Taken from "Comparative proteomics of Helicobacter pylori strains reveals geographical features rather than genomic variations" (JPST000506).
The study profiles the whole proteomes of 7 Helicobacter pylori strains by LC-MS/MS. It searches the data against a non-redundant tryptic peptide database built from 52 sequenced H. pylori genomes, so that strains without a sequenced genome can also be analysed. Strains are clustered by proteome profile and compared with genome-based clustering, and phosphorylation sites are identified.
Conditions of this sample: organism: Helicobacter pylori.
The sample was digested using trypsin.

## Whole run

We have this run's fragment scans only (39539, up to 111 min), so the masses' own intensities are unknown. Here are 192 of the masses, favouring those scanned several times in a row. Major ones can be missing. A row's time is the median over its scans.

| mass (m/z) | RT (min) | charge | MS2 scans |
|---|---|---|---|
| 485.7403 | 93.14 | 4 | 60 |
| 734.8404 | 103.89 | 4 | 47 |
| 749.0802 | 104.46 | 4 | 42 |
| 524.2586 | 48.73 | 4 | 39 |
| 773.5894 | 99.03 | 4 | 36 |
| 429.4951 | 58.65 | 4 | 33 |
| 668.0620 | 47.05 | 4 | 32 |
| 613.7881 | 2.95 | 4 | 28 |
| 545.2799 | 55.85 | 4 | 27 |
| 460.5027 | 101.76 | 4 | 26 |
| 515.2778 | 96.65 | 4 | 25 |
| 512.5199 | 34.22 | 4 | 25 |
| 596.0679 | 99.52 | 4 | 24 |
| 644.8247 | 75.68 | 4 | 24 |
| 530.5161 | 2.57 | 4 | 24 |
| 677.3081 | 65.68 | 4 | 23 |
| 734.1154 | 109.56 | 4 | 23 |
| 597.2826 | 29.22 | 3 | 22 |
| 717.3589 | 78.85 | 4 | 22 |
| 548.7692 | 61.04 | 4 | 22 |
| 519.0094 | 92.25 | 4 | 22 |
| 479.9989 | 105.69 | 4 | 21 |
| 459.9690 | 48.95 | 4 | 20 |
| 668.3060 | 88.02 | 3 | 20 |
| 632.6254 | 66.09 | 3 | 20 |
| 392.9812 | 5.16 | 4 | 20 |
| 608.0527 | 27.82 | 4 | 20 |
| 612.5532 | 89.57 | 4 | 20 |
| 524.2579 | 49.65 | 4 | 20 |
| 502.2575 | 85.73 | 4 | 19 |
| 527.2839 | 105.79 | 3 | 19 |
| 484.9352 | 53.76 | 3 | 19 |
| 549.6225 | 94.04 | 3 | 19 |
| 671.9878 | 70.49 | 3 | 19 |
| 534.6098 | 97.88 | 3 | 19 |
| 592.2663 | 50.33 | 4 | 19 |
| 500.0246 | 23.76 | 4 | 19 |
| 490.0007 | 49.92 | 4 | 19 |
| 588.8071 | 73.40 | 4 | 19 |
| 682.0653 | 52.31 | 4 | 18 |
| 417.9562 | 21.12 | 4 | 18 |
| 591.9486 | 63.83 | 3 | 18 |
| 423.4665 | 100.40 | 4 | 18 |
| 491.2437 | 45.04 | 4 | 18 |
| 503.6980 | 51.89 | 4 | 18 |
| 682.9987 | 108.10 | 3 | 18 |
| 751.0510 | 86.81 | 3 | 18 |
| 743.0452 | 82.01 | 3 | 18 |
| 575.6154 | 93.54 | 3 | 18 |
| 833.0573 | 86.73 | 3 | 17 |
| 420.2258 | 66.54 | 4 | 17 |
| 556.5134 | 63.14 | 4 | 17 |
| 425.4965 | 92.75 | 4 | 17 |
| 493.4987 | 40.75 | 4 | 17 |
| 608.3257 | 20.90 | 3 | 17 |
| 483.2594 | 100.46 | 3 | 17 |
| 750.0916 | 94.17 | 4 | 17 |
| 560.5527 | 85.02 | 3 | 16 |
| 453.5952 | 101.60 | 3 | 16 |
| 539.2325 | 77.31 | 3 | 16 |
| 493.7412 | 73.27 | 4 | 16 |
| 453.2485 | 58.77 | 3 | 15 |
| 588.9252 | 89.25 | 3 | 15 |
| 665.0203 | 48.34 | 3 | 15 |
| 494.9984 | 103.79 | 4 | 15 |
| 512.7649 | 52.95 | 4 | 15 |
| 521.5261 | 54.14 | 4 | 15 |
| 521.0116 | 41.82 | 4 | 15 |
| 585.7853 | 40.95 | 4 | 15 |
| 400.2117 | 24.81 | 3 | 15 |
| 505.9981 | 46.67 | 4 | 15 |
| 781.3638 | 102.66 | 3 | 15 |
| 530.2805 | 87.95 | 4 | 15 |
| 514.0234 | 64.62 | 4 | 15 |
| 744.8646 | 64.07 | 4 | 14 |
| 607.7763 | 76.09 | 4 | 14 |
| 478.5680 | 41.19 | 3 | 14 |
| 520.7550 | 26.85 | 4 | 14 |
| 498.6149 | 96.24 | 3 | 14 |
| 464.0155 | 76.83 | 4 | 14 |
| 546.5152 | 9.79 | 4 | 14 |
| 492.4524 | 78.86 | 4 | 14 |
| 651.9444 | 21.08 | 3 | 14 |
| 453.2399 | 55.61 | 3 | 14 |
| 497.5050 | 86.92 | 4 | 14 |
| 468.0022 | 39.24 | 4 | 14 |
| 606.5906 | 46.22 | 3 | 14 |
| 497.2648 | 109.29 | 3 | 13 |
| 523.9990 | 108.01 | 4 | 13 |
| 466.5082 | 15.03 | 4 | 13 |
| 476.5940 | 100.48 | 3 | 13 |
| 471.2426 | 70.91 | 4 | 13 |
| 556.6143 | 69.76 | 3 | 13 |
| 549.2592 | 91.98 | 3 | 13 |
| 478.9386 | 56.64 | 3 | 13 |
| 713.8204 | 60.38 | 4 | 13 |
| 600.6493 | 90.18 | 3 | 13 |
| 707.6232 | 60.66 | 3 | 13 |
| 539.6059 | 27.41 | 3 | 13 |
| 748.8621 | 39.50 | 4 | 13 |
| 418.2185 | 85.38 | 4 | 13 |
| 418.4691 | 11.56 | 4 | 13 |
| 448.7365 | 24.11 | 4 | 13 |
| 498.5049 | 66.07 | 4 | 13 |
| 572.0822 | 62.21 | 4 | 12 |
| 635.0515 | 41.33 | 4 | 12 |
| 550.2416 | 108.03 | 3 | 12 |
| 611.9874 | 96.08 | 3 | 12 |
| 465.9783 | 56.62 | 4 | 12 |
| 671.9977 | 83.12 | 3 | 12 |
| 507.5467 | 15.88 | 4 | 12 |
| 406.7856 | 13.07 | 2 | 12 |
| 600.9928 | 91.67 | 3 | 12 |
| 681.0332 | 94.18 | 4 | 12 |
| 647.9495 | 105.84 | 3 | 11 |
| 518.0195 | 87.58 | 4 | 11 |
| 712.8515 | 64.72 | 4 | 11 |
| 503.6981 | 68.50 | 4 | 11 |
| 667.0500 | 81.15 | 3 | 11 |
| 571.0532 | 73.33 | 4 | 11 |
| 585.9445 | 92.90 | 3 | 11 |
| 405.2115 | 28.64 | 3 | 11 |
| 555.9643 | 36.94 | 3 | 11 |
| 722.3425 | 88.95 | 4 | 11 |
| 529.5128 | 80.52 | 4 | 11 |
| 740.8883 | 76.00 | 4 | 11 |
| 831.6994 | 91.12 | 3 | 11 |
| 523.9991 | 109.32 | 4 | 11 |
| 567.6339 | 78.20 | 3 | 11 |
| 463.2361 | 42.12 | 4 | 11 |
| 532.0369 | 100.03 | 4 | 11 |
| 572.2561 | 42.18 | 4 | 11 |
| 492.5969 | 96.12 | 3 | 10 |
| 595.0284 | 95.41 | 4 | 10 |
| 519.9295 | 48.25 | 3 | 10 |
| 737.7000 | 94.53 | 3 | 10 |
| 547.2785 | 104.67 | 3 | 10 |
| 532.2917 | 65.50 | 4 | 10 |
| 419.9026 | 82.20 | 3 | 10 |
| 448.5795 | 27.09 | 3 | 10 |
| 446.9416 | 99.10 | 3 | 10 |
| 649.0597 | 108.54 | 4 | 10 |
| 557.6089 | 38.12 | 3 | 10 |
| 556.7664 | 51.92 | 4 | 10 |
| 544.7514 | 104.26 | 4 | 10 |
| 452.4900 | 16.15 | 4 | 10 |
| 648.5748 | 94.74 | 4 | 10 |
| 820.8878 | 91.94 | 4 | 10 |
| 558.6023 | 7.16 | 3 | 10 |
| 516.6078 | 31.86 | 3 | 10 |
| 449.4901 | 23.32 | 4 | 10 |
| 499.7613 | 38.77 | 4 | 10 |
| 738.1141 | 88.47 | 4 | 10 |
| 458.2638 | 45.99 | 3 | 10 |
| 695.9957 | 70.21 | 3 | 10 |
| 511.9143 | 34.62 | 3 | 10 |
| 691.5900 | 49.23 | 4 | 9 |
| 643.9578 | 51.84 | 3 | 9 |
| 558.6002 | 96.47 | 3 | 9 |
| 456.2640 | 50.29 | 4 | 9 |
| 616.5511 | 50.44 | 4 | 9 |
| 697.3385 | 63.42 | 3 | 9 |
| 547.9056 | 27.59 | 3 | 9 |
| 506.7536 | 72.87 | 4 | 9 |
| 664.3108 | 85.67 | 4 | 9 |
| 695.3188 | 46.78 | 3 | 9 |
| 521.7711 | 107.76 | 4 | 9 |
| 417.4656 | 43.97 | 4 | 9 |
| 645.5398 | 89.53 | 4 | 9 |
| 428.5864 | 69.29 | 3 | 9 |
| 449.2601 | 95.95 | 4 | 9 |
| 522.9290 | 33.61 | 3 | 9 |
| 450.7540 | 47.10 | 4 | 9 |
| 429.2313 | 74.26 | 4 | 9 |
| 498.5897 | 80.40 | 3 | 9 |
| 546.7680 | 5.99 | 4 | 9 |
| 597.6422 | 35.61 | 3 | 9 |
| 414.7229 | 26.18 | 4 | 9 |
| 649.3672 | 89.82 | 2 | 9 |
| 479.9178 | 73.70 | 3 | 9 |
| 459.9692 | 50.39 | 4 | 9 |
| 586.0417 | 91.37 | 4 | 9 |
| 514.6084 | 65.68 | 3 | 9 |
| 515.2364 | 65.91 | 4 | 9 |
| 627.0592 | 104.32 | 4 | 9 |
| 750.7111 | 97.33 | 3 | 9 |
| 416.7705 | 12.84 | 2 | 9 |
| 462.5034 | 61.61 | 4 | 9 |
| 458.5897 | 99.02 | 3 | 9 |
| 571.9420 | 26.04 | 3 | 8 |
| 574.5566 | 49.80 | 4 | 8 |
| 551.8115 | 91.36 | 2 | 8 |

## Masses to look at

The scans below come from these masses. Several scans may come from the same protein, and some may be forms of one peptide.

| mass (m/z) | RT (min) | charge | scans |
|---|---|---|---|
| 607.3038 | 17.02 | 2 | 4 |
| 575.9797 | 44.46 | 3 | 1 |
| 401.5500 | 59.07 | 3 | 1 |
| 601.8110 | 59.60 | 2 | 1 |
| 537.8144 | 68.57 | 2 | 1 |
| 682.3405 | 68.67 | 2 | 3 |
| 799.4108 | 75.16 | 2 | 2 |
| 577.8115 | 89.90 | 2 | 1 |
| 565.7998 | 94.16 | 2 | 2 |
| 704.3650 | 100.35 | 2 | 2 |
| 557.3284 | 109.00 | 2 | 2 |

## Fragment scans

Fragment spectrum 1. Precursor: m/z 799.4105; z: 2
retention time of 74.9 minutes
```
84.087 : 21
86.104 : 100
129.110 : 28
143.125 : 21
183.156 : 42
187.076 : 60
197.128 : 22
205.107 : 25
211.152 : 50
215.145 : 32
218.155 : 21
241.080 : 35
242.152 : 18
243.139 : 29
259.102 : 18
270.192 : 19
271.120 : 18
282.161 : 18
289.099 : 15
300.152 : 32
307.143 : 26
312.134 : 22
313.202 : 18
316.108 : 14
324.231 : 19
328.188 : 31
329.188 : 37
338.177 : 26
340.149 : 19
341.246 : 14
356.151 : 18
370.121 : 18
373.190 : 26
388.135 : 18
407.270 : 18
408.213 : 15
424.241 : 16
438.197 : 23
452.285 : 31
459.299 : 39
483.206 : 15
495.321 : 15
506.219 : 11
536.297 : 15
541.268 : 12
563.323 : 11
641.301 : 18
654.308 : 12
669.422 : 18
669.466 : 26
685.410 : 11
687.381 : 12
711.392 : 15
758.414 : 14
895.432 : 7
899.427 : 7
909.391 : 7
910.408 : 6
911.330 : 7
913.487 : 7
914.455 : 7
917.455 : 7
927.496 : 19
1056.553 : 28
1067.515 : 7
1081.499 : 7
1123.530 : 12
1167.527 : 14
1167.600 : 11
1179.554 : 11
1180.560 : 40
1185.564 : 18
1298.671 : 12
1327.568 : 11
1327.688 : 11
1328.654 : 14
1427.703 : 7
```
Top candidate: GELLEEEEPILQAK, very high
Assigned peaks: 187.08 is b(2); 218.16 is y(2); 300.15 is b(3); 329.19 is y(3)-NH3; 459.30 is y(4); 641.30 is y(11)-NH3++; 669.42 is y(6); 927.50 is y(8); 1056.55 is y(9); 1167.60 is y(10)-H2O; 1185.56 is y(10); 1298.67 is y(11)

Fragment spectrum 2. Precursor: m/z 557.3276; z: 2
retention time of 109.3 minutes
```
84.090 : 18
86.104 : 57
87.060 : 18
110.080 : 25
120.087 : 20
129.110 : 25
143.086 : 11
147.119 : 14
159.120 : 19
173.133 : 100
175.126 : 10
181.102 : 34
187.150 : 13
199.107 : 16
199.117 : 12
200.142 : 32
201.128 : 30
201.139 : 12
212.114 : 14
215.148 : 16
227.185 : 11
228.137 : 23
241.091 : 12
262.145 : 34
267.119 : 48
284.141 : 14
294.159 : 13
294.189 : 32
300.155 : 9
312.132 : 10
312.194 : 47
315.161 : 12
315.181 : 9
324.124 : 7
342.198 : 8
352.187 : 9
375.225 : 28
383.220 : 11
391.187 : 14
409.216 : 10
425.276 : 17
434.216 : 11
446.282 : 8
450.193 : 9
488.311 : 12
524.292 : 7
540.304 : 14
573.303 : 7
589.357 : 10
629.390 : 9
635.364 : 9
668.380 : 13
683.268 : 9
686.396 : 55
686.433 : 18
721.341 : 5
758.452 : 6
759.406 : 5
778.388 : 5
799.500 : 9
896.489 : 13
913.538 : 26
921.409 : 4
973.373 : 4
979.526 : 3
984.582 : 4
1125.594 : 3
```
Top candidate: SLNLPTLLDK, very high
Assigned peaks: 173.13 is a(2); 201.13 is b(2); 262.15 is y(2); 312.19 is internal LPT; 315.16 is b(3); 342.20 is internal LLD; 375.23 is y(3); 425.28 is internal LPTL; 488.31 is y(4); 540.30 is internal PTLLD; 589.36 is y(5); 668.38 is y(6)-H2O; 686.40 is y(6); 799.50 is y(7); 896.49 is y(8)-NH3; 913.54 is y(8)

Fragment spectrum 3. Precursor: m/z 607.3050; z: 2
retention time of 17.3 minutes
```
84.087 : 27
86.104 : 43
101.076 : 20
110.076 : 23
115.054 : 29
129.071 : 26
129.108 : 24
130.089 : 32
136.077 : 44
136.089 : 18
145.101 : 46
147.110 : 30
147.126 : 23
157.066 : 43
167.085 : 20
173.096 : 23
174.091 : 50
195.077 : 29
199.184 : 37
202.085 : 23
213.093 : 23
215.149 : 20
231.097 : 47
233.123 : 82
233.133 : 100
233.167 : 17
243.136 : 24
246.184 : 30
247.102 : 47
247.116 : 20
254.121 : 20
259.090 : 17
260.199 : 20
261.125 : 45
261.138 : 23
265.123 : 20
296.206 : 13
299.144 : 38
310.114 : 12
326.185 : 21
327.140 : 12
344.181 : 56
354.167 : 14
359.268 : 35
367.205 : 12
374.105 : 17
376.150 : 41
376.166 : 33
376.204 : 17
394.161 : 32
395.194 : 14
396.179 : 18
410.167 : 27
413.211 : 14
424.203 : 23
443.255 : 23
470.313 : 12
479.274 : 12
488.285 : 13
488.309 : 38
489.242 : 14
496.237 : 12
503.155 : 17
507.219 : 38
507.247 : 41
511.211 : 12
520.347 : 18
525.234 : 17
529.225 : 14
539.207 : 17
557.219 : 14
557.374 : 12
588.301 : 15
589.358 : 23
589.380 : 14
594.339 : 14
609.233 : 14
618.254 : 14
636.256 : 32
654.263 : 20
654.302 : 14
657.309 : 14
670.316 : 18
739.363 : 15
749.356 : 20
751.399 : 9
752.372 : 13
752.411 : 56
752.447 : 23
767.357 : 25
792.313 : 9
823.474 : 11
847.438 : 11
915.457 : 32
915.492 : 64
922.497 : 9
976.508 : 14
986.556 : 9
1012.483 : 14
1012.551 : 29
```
Top candidate: NSPYYTELVK, very high
Assigned peaks: 130.09 is y(1)-NH3; 136.08 is immonium Y; 147.11 is y(1); 174.09 is a(2); 202.09 is b(2); 246.18 is y(2); 299.14 is b(3); 344.18 is internal TEL; 359.27 is y(3); 376.15 is internal YTE-H2O; 394.16 is internal YTE; 443.26 is internal TELV; 470.31 is y(4)-H2O; 488.31 is y(4); 507.25 is internal YTEL; 525.23 is internal PYYT; 589.36 is y(5); 752.41 is y(6); 767.36 is internal PYYTEL; 915.49 is y(7); 1012.55 is y(8)

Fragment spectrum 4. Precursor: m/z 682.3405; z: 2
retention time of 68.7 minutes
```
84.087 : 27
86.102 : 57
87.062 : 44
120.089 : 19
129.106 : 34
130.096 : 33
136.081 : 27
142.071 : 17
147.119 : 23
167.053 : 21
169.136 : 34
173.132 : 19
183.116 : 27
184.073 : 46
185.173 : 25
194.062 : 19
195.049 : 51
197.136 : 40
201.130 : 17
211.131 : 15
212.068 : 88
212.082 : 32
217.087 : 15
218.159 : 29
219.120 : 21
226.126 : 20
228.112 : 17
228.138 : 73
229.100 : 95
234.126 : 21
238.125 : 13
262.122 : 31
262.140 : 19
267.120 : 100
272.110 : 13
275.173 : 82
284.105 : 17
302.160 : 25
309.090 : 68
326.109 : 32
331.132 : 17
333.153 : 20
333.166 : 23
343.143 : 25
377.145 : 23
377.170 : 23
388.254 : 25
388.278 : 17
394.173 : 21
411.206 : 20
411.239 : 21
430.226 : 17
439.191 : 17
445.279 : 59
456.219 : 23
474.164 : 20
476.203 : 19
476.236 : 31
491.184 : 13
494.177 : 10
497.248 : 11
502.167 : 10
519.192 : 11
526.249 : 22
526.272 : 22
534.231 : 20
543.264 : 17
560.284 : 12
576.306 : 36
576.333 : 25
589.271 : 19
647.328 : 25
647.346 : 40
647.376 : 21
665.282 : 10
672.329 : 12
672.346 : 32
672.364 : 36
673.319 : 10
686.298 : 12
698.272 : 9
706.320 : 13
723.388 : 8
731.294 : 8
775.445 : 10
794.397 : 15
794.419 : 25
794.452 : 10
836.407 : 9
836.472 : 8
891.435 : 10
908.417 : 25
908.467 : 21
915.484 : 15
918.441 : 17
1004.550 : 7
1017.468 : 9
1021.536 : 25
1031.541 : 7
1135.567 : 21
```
Top candidate: NNNLNFAMGLGAK, very high
Assigned peaks: 201.13 is y(2)-NH3; 212.07 is b(2)-NH3; 228.14 is internal GLG; 229.10 is b(2); 275.17 is y(3); 326.11 is b(3)-NH3; 333.15 is internal NFA; 343.14 is b(3); 388.25 is y(4); 439.19 is b(4)-NH3; 445.28 is y(5); 456.22 is b(4); 576.31 is y(6); 647.35 is y(7); 673.32 is precursor-H2O++; 794.42 is y(8); 891.44 is y(9)-NH3; 908.47 is y(9); 1004.55 is y(10)-NH3; 1021.54 is y(10); 1135.57 is y(11)

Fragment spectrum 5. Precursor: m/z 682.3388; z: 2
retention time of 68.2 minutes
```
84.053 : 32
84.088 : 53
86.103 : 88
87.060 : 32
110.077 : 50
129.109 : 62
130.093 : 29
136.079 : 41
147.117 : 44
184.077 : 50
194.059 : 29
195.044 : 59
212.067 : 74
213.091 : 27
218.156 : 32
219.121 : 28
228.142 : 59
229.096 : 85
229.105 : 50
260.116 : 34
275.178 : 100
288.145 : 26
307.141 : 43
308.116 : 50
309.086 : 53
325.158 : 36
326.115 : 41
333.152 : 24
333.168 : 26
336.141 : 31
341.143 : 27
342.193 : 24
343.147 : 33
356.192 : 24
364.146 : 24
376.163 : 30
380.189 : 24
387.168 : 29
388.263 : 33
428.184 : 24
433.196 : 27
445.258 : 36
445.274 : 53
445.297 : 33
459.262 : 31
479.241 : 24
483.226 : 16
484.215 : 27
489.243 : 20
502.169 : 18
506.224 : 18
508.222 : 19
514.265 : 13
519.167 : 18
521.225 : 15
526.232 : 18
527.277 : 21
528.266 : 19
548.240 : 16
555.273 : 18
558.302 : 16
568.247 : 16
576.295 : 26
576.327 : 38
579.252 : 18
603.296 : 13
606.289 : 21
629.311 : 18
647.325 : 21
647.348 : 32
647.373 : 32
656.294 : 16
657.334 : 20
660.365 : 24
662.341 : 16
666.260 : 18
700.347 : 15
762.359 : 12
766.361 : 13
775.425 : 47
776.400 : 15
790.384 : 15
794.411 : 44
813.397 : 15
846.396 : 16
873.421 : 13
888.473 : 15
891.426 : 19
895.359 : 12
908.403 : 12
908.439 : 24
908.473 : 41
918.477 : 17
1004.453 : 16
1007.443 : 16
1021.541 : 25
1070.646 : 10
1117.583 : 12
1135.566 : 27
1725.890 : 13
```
Same precursor as scan 4. Recurring here: that scan's y(3), y(4), y(5), y(7), y(8), y(9), y(10) and y(11).
Top candidate: NNNLNFAMGLGAK, very high
Assigned peaks: 87.06 is a(1); 130.09 is y(1)-NH3; 147.12 is y(1); 212.07 is b(2)-NH3; 218.16 is y(2); 229.10 is b(2); 275.18 is y(3); 326.12 is b(3)-NH3; 343.15 is b(3); 388.26 is y(4); 445.27 is y(5); 576.33 is y(6); 647.35 is y(7); 794.41 is y(8); 891.43 is y(9)-NH3; 908.47 is y(9); 1021.54 is y(10); 1135.57 is y(11)

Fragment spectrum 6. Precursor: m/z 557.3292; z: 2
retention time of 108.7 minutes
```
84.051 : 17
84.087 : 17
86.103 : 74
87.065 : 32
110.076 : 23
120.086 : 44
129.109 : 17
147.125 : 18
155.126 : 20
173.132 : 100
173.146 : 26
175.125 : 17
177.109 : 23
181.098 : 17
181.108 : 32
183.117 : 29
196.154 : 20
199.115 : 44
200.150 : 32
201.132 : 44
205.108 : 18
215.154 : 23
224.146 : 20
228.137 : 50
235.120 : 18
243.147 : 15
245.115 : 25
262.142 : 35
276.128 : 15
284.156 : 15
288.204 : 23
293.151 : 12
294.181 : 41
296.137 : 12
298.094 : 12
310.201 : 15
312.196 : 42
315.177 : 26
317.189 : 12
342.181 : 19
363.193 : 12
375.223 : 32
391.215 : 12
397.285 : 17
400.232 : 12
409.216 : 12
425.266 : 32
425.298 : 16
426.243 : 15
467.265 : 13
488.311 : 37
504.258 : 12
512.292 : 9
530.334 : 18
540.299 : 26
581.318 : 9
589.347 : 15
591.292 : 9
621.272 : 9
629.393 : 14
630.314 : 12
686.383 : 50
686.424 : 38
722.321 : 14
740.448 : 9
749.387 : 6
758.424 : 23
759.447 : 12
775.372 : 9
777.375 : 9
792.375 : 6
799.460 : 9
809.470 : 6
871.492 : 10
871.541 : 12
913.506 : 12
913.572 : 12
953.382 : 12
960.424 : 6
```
The same precursor as scan 2. Shared peaks include that scan's b(2), y(2), y(3), y(4) and y(5).
Top candidate: SLNLPTLLDK, very high
Assigned peaks: 173.13 is a(2); 183.12 is b(2)-H2O; 201.13 is b(2); 245.12 is y(2)-NH3; 262.14 is y(2); 294.18 is internal LPT-H2O; 312.20 is internal LPT; 315.18 is b(3); 375.22 is y(3); 426.24 is internal NLPT; 488.31 is y(4); 540.30 is internal PTLLD; 589.35 is y(5); 686.42 is y(6); 913.51 is y(8)

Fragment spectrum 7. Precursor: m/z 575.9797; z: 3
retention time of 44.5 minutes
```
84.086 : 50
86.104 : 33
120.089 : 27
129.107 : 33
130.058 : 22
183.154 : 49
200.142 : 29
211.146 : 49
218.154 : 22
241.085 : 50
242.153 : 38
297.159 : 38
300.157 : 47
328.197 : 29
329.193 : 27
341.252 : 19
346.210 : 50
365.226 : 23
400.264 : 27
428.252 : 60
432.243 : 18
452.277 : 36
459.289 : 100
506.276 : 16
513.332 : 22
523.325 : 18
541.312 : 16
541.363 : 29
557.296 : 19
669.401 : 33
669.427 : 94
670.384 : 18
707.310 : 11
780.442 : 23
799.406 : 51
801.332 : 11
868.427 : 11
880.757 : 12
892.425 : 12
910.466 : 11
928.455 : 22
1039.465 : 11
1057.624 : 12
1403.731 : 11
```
Compared with scan 1, this peptide measures about 128.11 Da heavier. Recurring here: that scan's y(2), y(4) and y(6). Moved by the same mass: scan 1's b(3) to 428.25 (b(4) here).
Top candidate: KGELLEEEEPILQAK, very high
Assigned peaks: 200.14 is y(2)-H2O; 211.15 is internal PI; 218.15 is y(2); 242.15 is internal LQ; 297.16 is b(3)-H2O; 300.16 is internal GEL; 328.20 is y(3)-H2O; 329.19 is y(3)-NH3; 346.21 is y(3); 428.25 is b(4); 459.29 is y(4); 523.33 is b(5)-H2O; 669.43 is y(6); 670.38 is b(6); 780.44 is y(7)-H2O; 799.41 is b(7); 910.47 is b(8)-H2O; 928.46 is b(8); 1039.47 is b(9)-H2O

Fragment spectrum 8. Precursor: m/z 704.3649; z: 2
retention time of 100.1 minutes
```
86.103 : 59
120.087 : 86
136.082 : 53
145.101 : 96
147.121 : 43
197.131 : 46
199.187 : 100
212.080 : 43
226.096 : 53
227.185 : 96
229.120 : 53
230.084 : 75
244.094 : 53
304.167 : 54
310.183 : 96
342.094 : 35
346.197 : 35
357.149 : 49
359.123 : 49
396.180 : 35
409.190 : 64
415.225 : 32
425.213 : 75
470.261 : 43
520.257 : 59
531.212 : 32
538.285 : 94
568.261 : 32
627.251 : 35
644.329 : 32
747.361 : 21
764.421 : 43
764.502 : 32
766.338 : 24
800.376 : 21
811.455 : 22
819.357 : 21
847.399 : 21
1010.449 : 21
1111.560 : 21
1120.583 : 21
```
Top candidate: TADNEIILLDYK, high
Assigned peaks: 145.10 is a(2); 147.12 is y(1); 310.18 is y(2); 359.12 is internal DNE; 425.21 is y(3); 470.26 is internal NEII; 520.26 is y(4)-H2O; 531.21 is b(5); 538.29 is y(4); 627.25 is b(6)-NH3; 1120.58 is y(9)

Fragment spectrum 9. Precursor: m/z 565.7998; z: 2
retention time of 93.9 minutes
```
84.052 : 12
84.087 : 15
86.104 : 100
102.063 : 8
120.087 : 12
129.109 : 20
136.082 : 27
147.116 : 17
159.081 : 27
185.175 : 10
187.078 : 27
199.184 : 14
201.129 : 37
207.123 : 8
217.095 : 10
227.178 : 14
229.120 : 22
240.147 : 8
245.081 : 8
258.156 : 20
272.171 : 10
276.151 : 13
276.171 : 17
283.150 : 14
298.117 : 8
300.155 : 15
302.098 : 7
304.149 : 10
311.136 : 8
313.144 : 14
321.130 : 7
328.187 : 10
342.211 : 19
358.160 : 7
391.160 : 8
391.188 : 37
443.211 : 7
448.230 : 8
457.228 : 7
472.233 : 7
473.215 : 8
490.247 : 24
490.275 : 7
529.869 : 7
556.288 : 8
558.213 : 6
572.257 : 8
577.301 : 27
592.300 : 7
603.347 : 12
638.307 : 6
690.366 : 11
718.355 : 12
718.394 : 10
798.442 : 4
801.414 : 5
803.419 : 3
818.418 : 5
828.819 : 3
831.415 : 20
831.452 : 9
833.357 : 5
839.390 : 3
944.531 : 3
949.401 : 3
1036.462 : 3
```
Top candidate: DAILDIVDEK, very high
Assigned peaks: 147.12 is y(1); 159.08 is a(2); 187.08 is b(2); 272.17 is a(3); 276.15 is y(2); 300.16 is b(3); 328.19 is internal DIV; 391.19 is y(3); 443.21 is internal DIVD; 457.23 is internal IVDE; 472.23 is y(4)-H2O; 473.22 is y(4)-NH3; 490.25 is y(4); 603.35 is y(5); 718.36 is y(6); 831.45 is y(7); 944.53 is y(8)

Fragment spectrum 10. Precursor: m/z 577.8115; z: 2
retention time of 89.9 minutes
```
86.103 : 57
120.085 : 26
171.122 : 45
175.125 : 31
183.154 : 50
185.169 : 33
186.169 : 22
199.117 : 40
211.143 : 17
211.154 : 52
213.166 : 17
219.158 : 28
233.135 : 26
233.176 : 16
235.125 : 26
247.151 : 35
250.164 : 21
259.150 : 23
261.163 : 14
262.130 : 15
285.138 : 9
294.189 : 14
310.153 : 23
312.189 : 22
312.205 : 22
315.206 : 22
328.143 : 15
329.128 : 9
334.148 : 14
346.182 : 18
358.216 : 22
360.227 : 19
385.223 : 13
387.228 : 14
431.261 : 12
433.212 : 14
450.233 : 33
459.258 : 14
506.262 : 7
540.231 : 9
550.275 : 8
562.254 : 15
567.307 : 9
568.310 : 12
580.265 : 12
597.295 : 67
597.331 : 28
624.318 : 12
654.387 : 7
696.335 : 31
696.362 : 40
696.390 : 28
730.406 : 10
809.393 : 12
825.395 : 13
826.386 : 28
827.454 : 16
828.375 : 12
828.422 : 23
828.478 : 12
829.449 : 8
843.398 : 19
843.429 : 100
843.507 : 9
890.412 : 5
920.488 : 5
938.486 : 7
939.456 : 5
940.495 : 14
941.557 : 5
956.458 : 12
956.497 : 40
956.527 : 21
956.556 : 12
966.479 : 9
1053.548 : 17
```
Top candidate: TPLFVFSSTR, very high
Assigned peaks: 312.19 is b(3); 358.22 is internal PLF; 360.23 is internal LFV; 431.26 is a(4); 450.23 is y(4); 459.26 is b(4); 580.27 is y(5)-NH3; 597.30 is y(5); 696.36 is y(6); 843.43 is y(7); 938.49 is y(8)-H2O; 956.53 is y(8); 1053.55 is y(9)

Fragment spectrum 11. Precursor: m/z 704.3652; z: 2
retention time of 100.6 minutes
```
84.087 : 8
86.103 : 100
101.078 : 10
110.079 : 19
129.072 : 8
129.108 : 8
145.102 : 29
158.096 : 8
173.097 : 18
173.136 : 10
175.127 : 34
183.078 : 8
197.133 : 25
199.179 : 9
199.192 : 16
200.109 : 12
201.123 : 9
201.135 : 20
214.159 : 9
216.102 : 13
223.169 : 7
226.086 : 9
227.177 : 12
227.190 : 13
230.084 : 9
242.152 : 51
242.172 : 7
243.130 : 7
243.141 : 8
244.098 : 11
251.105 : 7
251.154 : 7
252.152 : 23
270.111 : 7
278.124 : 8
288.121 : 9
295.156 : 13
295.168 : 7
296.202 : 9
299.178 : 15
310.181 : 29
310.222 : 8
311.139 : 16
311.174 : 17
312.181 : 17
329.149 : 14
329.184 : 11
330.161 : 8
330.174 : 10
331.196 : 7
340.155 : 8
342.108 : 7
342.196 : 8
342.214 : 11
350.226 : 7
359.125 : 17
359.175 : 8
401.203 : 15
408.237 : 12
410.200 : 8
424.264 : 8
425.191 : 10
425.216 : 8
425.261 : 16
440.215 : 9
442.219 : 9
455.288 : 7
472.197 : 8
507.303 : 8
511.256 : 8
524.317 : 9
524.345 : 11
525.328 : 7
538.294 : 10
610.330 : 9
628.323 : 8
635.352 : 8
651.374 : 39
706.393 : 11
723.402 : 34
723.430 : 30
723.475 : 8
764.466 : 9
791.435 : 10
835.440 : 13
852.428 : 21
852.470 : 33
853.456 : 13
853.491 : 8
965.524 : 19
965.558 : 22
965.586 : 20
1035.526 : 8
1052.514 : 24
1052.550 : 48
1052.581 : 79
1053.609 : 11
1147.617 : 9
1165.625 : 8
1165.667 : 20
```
The same precursor as scan 8. The peaks in common include that scan's y(2), y(3) and y(4).
Top candidate: TADNEIILLDYK, high
Assigned peaks: 145.10 is a(2); 173.10 is b(2); 270.11 is b(3)-H2O; 288.12 is b(3); 310.18 is y(2); 425.22 is y(3); 538.29 is y(4); 651.37 is y(5); 764.47 is y(6); 852.43 is b(8)-H2O; 853.46 is b(8)-NH3; 965.52 is b(9)-H2O

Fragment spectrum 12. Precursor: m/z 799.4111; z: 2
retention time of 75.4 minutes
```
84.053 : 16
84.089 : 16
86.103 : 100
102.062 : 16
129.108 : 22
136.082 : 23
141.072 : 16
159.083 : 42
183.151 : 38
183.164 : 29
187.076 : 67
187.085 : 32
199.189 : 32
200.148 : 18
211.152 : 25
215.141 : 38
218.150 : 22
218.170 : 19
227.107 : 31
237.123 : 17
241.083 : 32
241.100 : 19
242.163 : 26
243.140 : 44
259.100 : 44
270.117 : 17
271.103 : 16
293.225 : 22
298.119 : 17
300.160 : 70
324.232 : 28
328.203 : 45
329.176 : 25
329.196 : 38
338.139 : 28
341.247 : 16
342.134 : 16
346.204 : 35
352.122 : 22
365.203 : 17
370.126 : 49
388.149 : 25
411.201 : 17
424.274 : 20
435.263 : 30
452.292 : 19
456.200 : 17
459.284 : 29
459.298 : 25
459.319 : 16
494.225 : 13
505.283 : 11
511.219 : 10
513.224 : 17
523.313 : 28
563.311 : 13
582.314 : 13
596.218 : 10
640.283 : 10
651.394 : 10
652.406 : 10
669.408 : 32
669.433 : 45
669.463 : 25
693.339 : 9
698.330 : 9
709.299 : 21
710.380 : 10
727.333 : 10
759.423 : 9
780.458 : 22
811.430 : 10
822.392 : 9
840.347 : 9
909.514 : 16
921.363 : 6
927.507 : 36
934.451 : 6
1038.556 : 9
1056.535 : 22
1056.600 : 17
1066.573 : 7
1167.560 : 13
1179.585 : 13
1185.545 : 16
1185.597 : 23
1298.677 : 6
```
Same precursor as scan 1. Shared peaks include that scan's b(2), b(3), y(2), y(4), y(6), y(8), y(9) and y(11).
Top candidate: GELLEEEEPILQAK, very high
Assigned peaks: 187.08 is b(2); 218.15 is y(2); 300.16 is b(3); 324.23 is internal PIL; 328.20 is y(3)-H2O; 329.18 is y(3)-NH3; 346.20 is y(3); 452.29 is internal PILQ; 459.30 is y(4); 652.41 is y(6)-NH3; 669.43 is y(6); 780.46 is y(7)-H2O; 909.51 is y(8)-H2O; 927.51 is y(8); 1038.56 is y(9)-H2O; 1056.54 is y(9); 1167.56 is y(10)-H2O; 1185.60 is y(10); 1298.68 is y(11)

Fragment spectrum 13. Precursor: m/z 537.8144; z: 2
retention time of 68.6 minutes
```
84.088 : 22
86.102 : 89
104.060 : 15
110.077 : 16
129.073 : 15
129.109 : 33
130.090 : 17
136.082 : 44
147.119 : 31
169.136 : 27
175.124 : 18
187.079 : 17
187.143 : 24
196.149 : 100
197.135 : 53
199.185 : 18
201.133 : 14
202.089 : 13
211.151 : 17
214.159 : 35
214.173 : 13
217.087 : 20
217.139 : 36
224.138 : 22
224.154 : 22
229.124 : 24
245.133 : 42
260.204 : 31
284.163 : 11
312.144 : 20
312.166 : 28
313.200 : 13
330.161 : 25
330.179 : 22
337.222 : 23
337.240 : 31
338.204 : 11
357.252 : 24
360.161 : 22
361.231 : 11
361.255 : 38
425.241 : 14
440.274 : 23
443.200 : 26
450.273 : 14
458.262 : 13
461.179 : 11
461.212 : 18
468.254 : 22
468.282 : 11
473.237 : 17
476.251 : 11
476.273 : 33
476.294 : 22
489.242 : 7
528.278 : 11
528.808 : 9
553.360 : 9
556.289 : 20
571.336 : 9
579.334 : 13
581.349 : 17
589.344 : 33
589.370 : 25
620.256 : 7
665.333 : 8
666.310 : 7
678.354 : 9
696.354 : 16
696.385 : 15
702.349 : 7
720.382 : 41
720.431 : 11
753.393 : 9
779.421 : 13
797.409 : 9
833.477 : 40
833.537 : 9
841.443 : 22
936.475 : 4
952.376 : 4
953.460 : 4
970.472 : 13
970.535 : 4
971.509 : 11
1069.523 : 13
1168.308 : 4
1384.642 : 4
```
Top candidate: QILMIDTIK, very high
Assigned peaks: 130.09 is y(1)-NH3; 214.16 is a(2); 224.14 is b(2)-H2O; 260.20 is y(2); 330.16 is internal IDT; 337.22 is b(3)-H2O; 338.20 is b(3)-NH3; 360.16 is internal MID; 361.26 is y(3); 458.26 is y(4)-H2O; 461.21 is internal MIDT; 468.25 is b(4)-H2O; 473.24 is internal LMID; 476.27 is y(4); 528.81 is precursor-H2O++; 571.34 is y(5)-H2O; 581.35 is b(5)-H2O; 589.34 is y(5); 696.39 is b(6)-H2O; 720.38 is y(6); 797.41 is b(7)-H2O; 833.48 is y(7)

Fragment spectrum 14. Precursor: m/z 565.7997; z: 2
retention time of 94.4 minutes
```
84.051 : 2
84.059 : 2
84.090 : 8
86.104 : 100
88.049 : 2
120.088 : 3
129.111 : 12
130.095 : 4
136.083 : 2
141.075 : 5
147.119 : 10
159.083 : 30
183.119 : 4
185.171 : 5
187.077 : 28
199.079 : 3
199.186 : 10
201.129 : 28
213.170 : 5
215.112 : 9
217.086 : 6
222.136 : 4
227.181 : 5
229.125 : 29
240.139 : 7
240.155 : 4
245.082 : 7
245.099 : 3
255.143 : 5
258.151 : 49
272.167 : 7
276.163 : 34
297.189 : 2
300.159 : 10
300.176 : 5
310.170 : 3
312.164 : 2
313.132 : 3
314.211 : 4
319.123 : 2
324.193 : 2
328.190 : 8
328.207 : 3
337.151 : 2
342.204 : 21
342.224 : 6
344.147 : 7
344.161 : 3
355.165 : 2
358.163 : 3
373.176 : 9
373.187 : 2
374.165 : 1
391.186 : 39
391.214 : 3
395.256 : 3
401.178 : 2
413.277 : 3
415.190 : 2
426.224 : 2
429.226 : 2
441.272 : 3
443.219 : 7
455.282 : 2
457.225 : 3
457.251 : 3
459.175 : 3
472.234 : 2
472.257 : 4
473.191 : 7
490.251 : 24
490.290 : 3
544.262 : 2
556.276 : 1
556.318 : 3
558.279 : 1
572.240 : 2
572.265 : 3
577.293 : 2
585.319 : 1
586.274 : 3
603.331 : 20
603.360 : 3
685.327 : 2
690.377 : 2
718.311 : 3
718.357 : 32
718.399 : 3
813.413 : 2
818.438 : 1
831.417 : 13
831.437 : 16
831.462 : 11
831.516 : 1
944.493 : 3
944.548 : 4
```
Same precursor as scan 9. Shared peaks include that scan's b(2), b(3), y(1), y(3), y(4), y(6), y(7) and y(8).
Top candidate: DAILDIVDEK, very high
Assigned peaks: 147.12 is y(1); 159.08 is a(2); 187.08 is b(2); 258.15 is y(2)-H2O; 272.17 is a(3); 276.16 is y(2); 300.16 is b(3); 328.19 is internal DIV; 342.20 is internal ILD; 344.15 is internal VDE; 373.18 is y(3)-H2O; 374.17 is y(3)-NH3; 391.19 is y(3); 441.27 is internal LDIV; 443.22 is internal DIVD; 472.23 is y(4)-H2O; 490.25 is y(4); 585.32 is y(5)-H2O; 603.33 is y(5); 718.36 is y(6); 813.41 is y(7)-H2O; 831.44 is y(7); 944.55 is y(8)

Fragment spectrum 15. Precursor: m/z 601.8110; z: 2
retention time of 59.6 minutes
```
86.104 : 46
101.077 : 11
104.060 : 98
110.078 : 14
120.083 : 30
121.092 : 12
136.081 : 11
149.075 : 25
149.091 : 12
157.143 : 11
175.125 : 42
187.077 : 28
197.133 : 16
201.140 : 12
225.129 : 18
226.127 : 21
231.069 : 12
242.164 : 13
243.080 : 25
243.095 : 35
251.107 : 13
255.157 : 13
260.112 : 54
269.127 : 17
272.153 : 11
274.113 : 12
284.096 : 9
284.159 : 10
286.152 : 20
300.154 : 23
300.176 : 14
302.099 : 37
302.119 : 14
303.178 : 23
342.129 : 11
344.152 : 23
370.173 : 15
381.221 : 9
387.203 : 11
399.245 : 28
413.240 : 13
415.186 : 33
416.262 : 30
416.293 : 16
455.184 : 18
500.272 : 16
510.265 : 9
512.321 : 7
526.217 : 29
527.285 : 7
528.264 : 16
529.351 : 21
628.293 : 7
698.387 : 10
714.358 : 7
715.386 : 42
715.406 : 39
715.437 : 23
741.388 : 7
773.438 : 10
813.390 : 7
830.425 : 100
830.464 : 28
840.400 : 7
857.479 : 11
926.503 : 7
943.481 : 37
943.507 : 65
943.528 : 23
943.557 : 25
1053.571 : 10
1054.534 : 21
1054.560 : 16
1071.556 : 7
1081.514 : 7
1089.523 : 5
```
Top candidate: MQIDDALLQR, very high
Assigned peaks: 175.13 is y(1); 243.08 is b(2)-NH3; 260.11 is b(2); 286.15 is y(2)-NH3; 300.15 is internal DAL; 302.10 is internal DDA; 303.18 is y(2); 344.15 is internal IDD; 399.25 is y(3)-NH3; 413.24 is internal DALL; 415.19 is internal IDDA; 416.26 is y(3); 512.32 is y(4)-NH3; 527.29 is y(9)-H2O++; 529.35 is y(4); 698.39 is y(6)-NH3; 715.41 is y(6); 813.39 is y(7)-NH3; 830.43 is y(7); 926.50 is y(8)-NH3; 943.53 is y(8); 1053.57 is y(9)-H2O; 1054.56 is y(9)-NH3; 1071.56 is y(9)

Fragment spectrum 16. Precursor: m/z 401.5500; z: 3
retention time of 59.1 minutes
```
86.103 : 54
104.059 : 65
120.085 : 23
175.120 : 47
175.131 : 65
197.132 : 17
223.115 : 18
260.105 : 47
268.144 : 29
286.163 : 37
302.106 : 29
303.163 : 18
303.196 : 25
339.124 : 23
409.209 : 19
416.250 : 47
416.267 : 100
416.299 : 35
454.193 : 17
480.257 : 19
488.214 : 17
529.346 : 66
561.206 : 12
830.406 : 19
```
The same neutral mass as scan 15, at another charge. Shared peaks include scan 15's b(2), y(1), y(3), y(4) and y(7).
Top candidate: MQIDDALLQR, very high
Assigned peaks: 175.12 is y(1); 260.11 is b(2); 416.27 is y(3); 488.21 is b(4); 529.35 is y(4); 830.41 is y(7)

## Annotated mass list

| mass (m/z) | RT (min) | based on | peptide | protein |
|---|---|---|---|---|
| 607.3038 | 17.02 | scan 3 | NSPYYTELVK | Exonuclease (A0AAE5NZJ4) |
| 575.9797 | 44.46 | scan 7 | KGELLEEEEPILQAK | a variant or close relative of Exonuclease (A0AAE5NZJ4) |
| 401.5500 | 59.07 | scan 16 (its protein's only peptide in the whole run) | MQIDDALLQR | gatC (rests on one peptide) |
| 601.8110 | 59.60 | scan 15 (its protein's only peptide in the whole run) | MQIDDALLQR | gatC (rests on one peptide) |
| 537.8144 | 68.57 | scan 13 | QILMIDTIK | Exonuclease (A0AAE5NZJ4) |
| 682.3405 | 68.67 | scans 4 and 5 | NNNLNFAMGLGAK | Exonuclease (A0AAE5NZJ4) |
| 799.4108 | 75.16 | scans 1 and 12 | GELLEEEEPILQAK | a variant or close relative of Exonuclease (A0AAE5NZJ4) |
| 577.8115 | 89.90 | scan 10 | TPLFVFSSTR | Exonuclease (A0AAE5NZJ4) |
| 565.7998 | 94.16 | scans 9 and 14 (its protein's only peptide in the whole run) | DAILDIVDEK | hypA (rests on one peptide) |
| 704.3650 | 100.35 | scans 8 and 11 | TADNEIILLDYK | Exonuclease (A0AAE5NZJ4) |
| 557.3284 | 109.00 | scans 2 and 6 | SLNLPTLLDK | Exonuclease (A0AAE5NZJ4) |

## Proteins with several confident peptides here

- Scans 1, 2, 3, 4, 5, 6, 7, 8, 10, 11, 12 and 13: 8 peptides of Exonuclease (BB406_02175, A0AAE5NZJ4) or of its close relatives.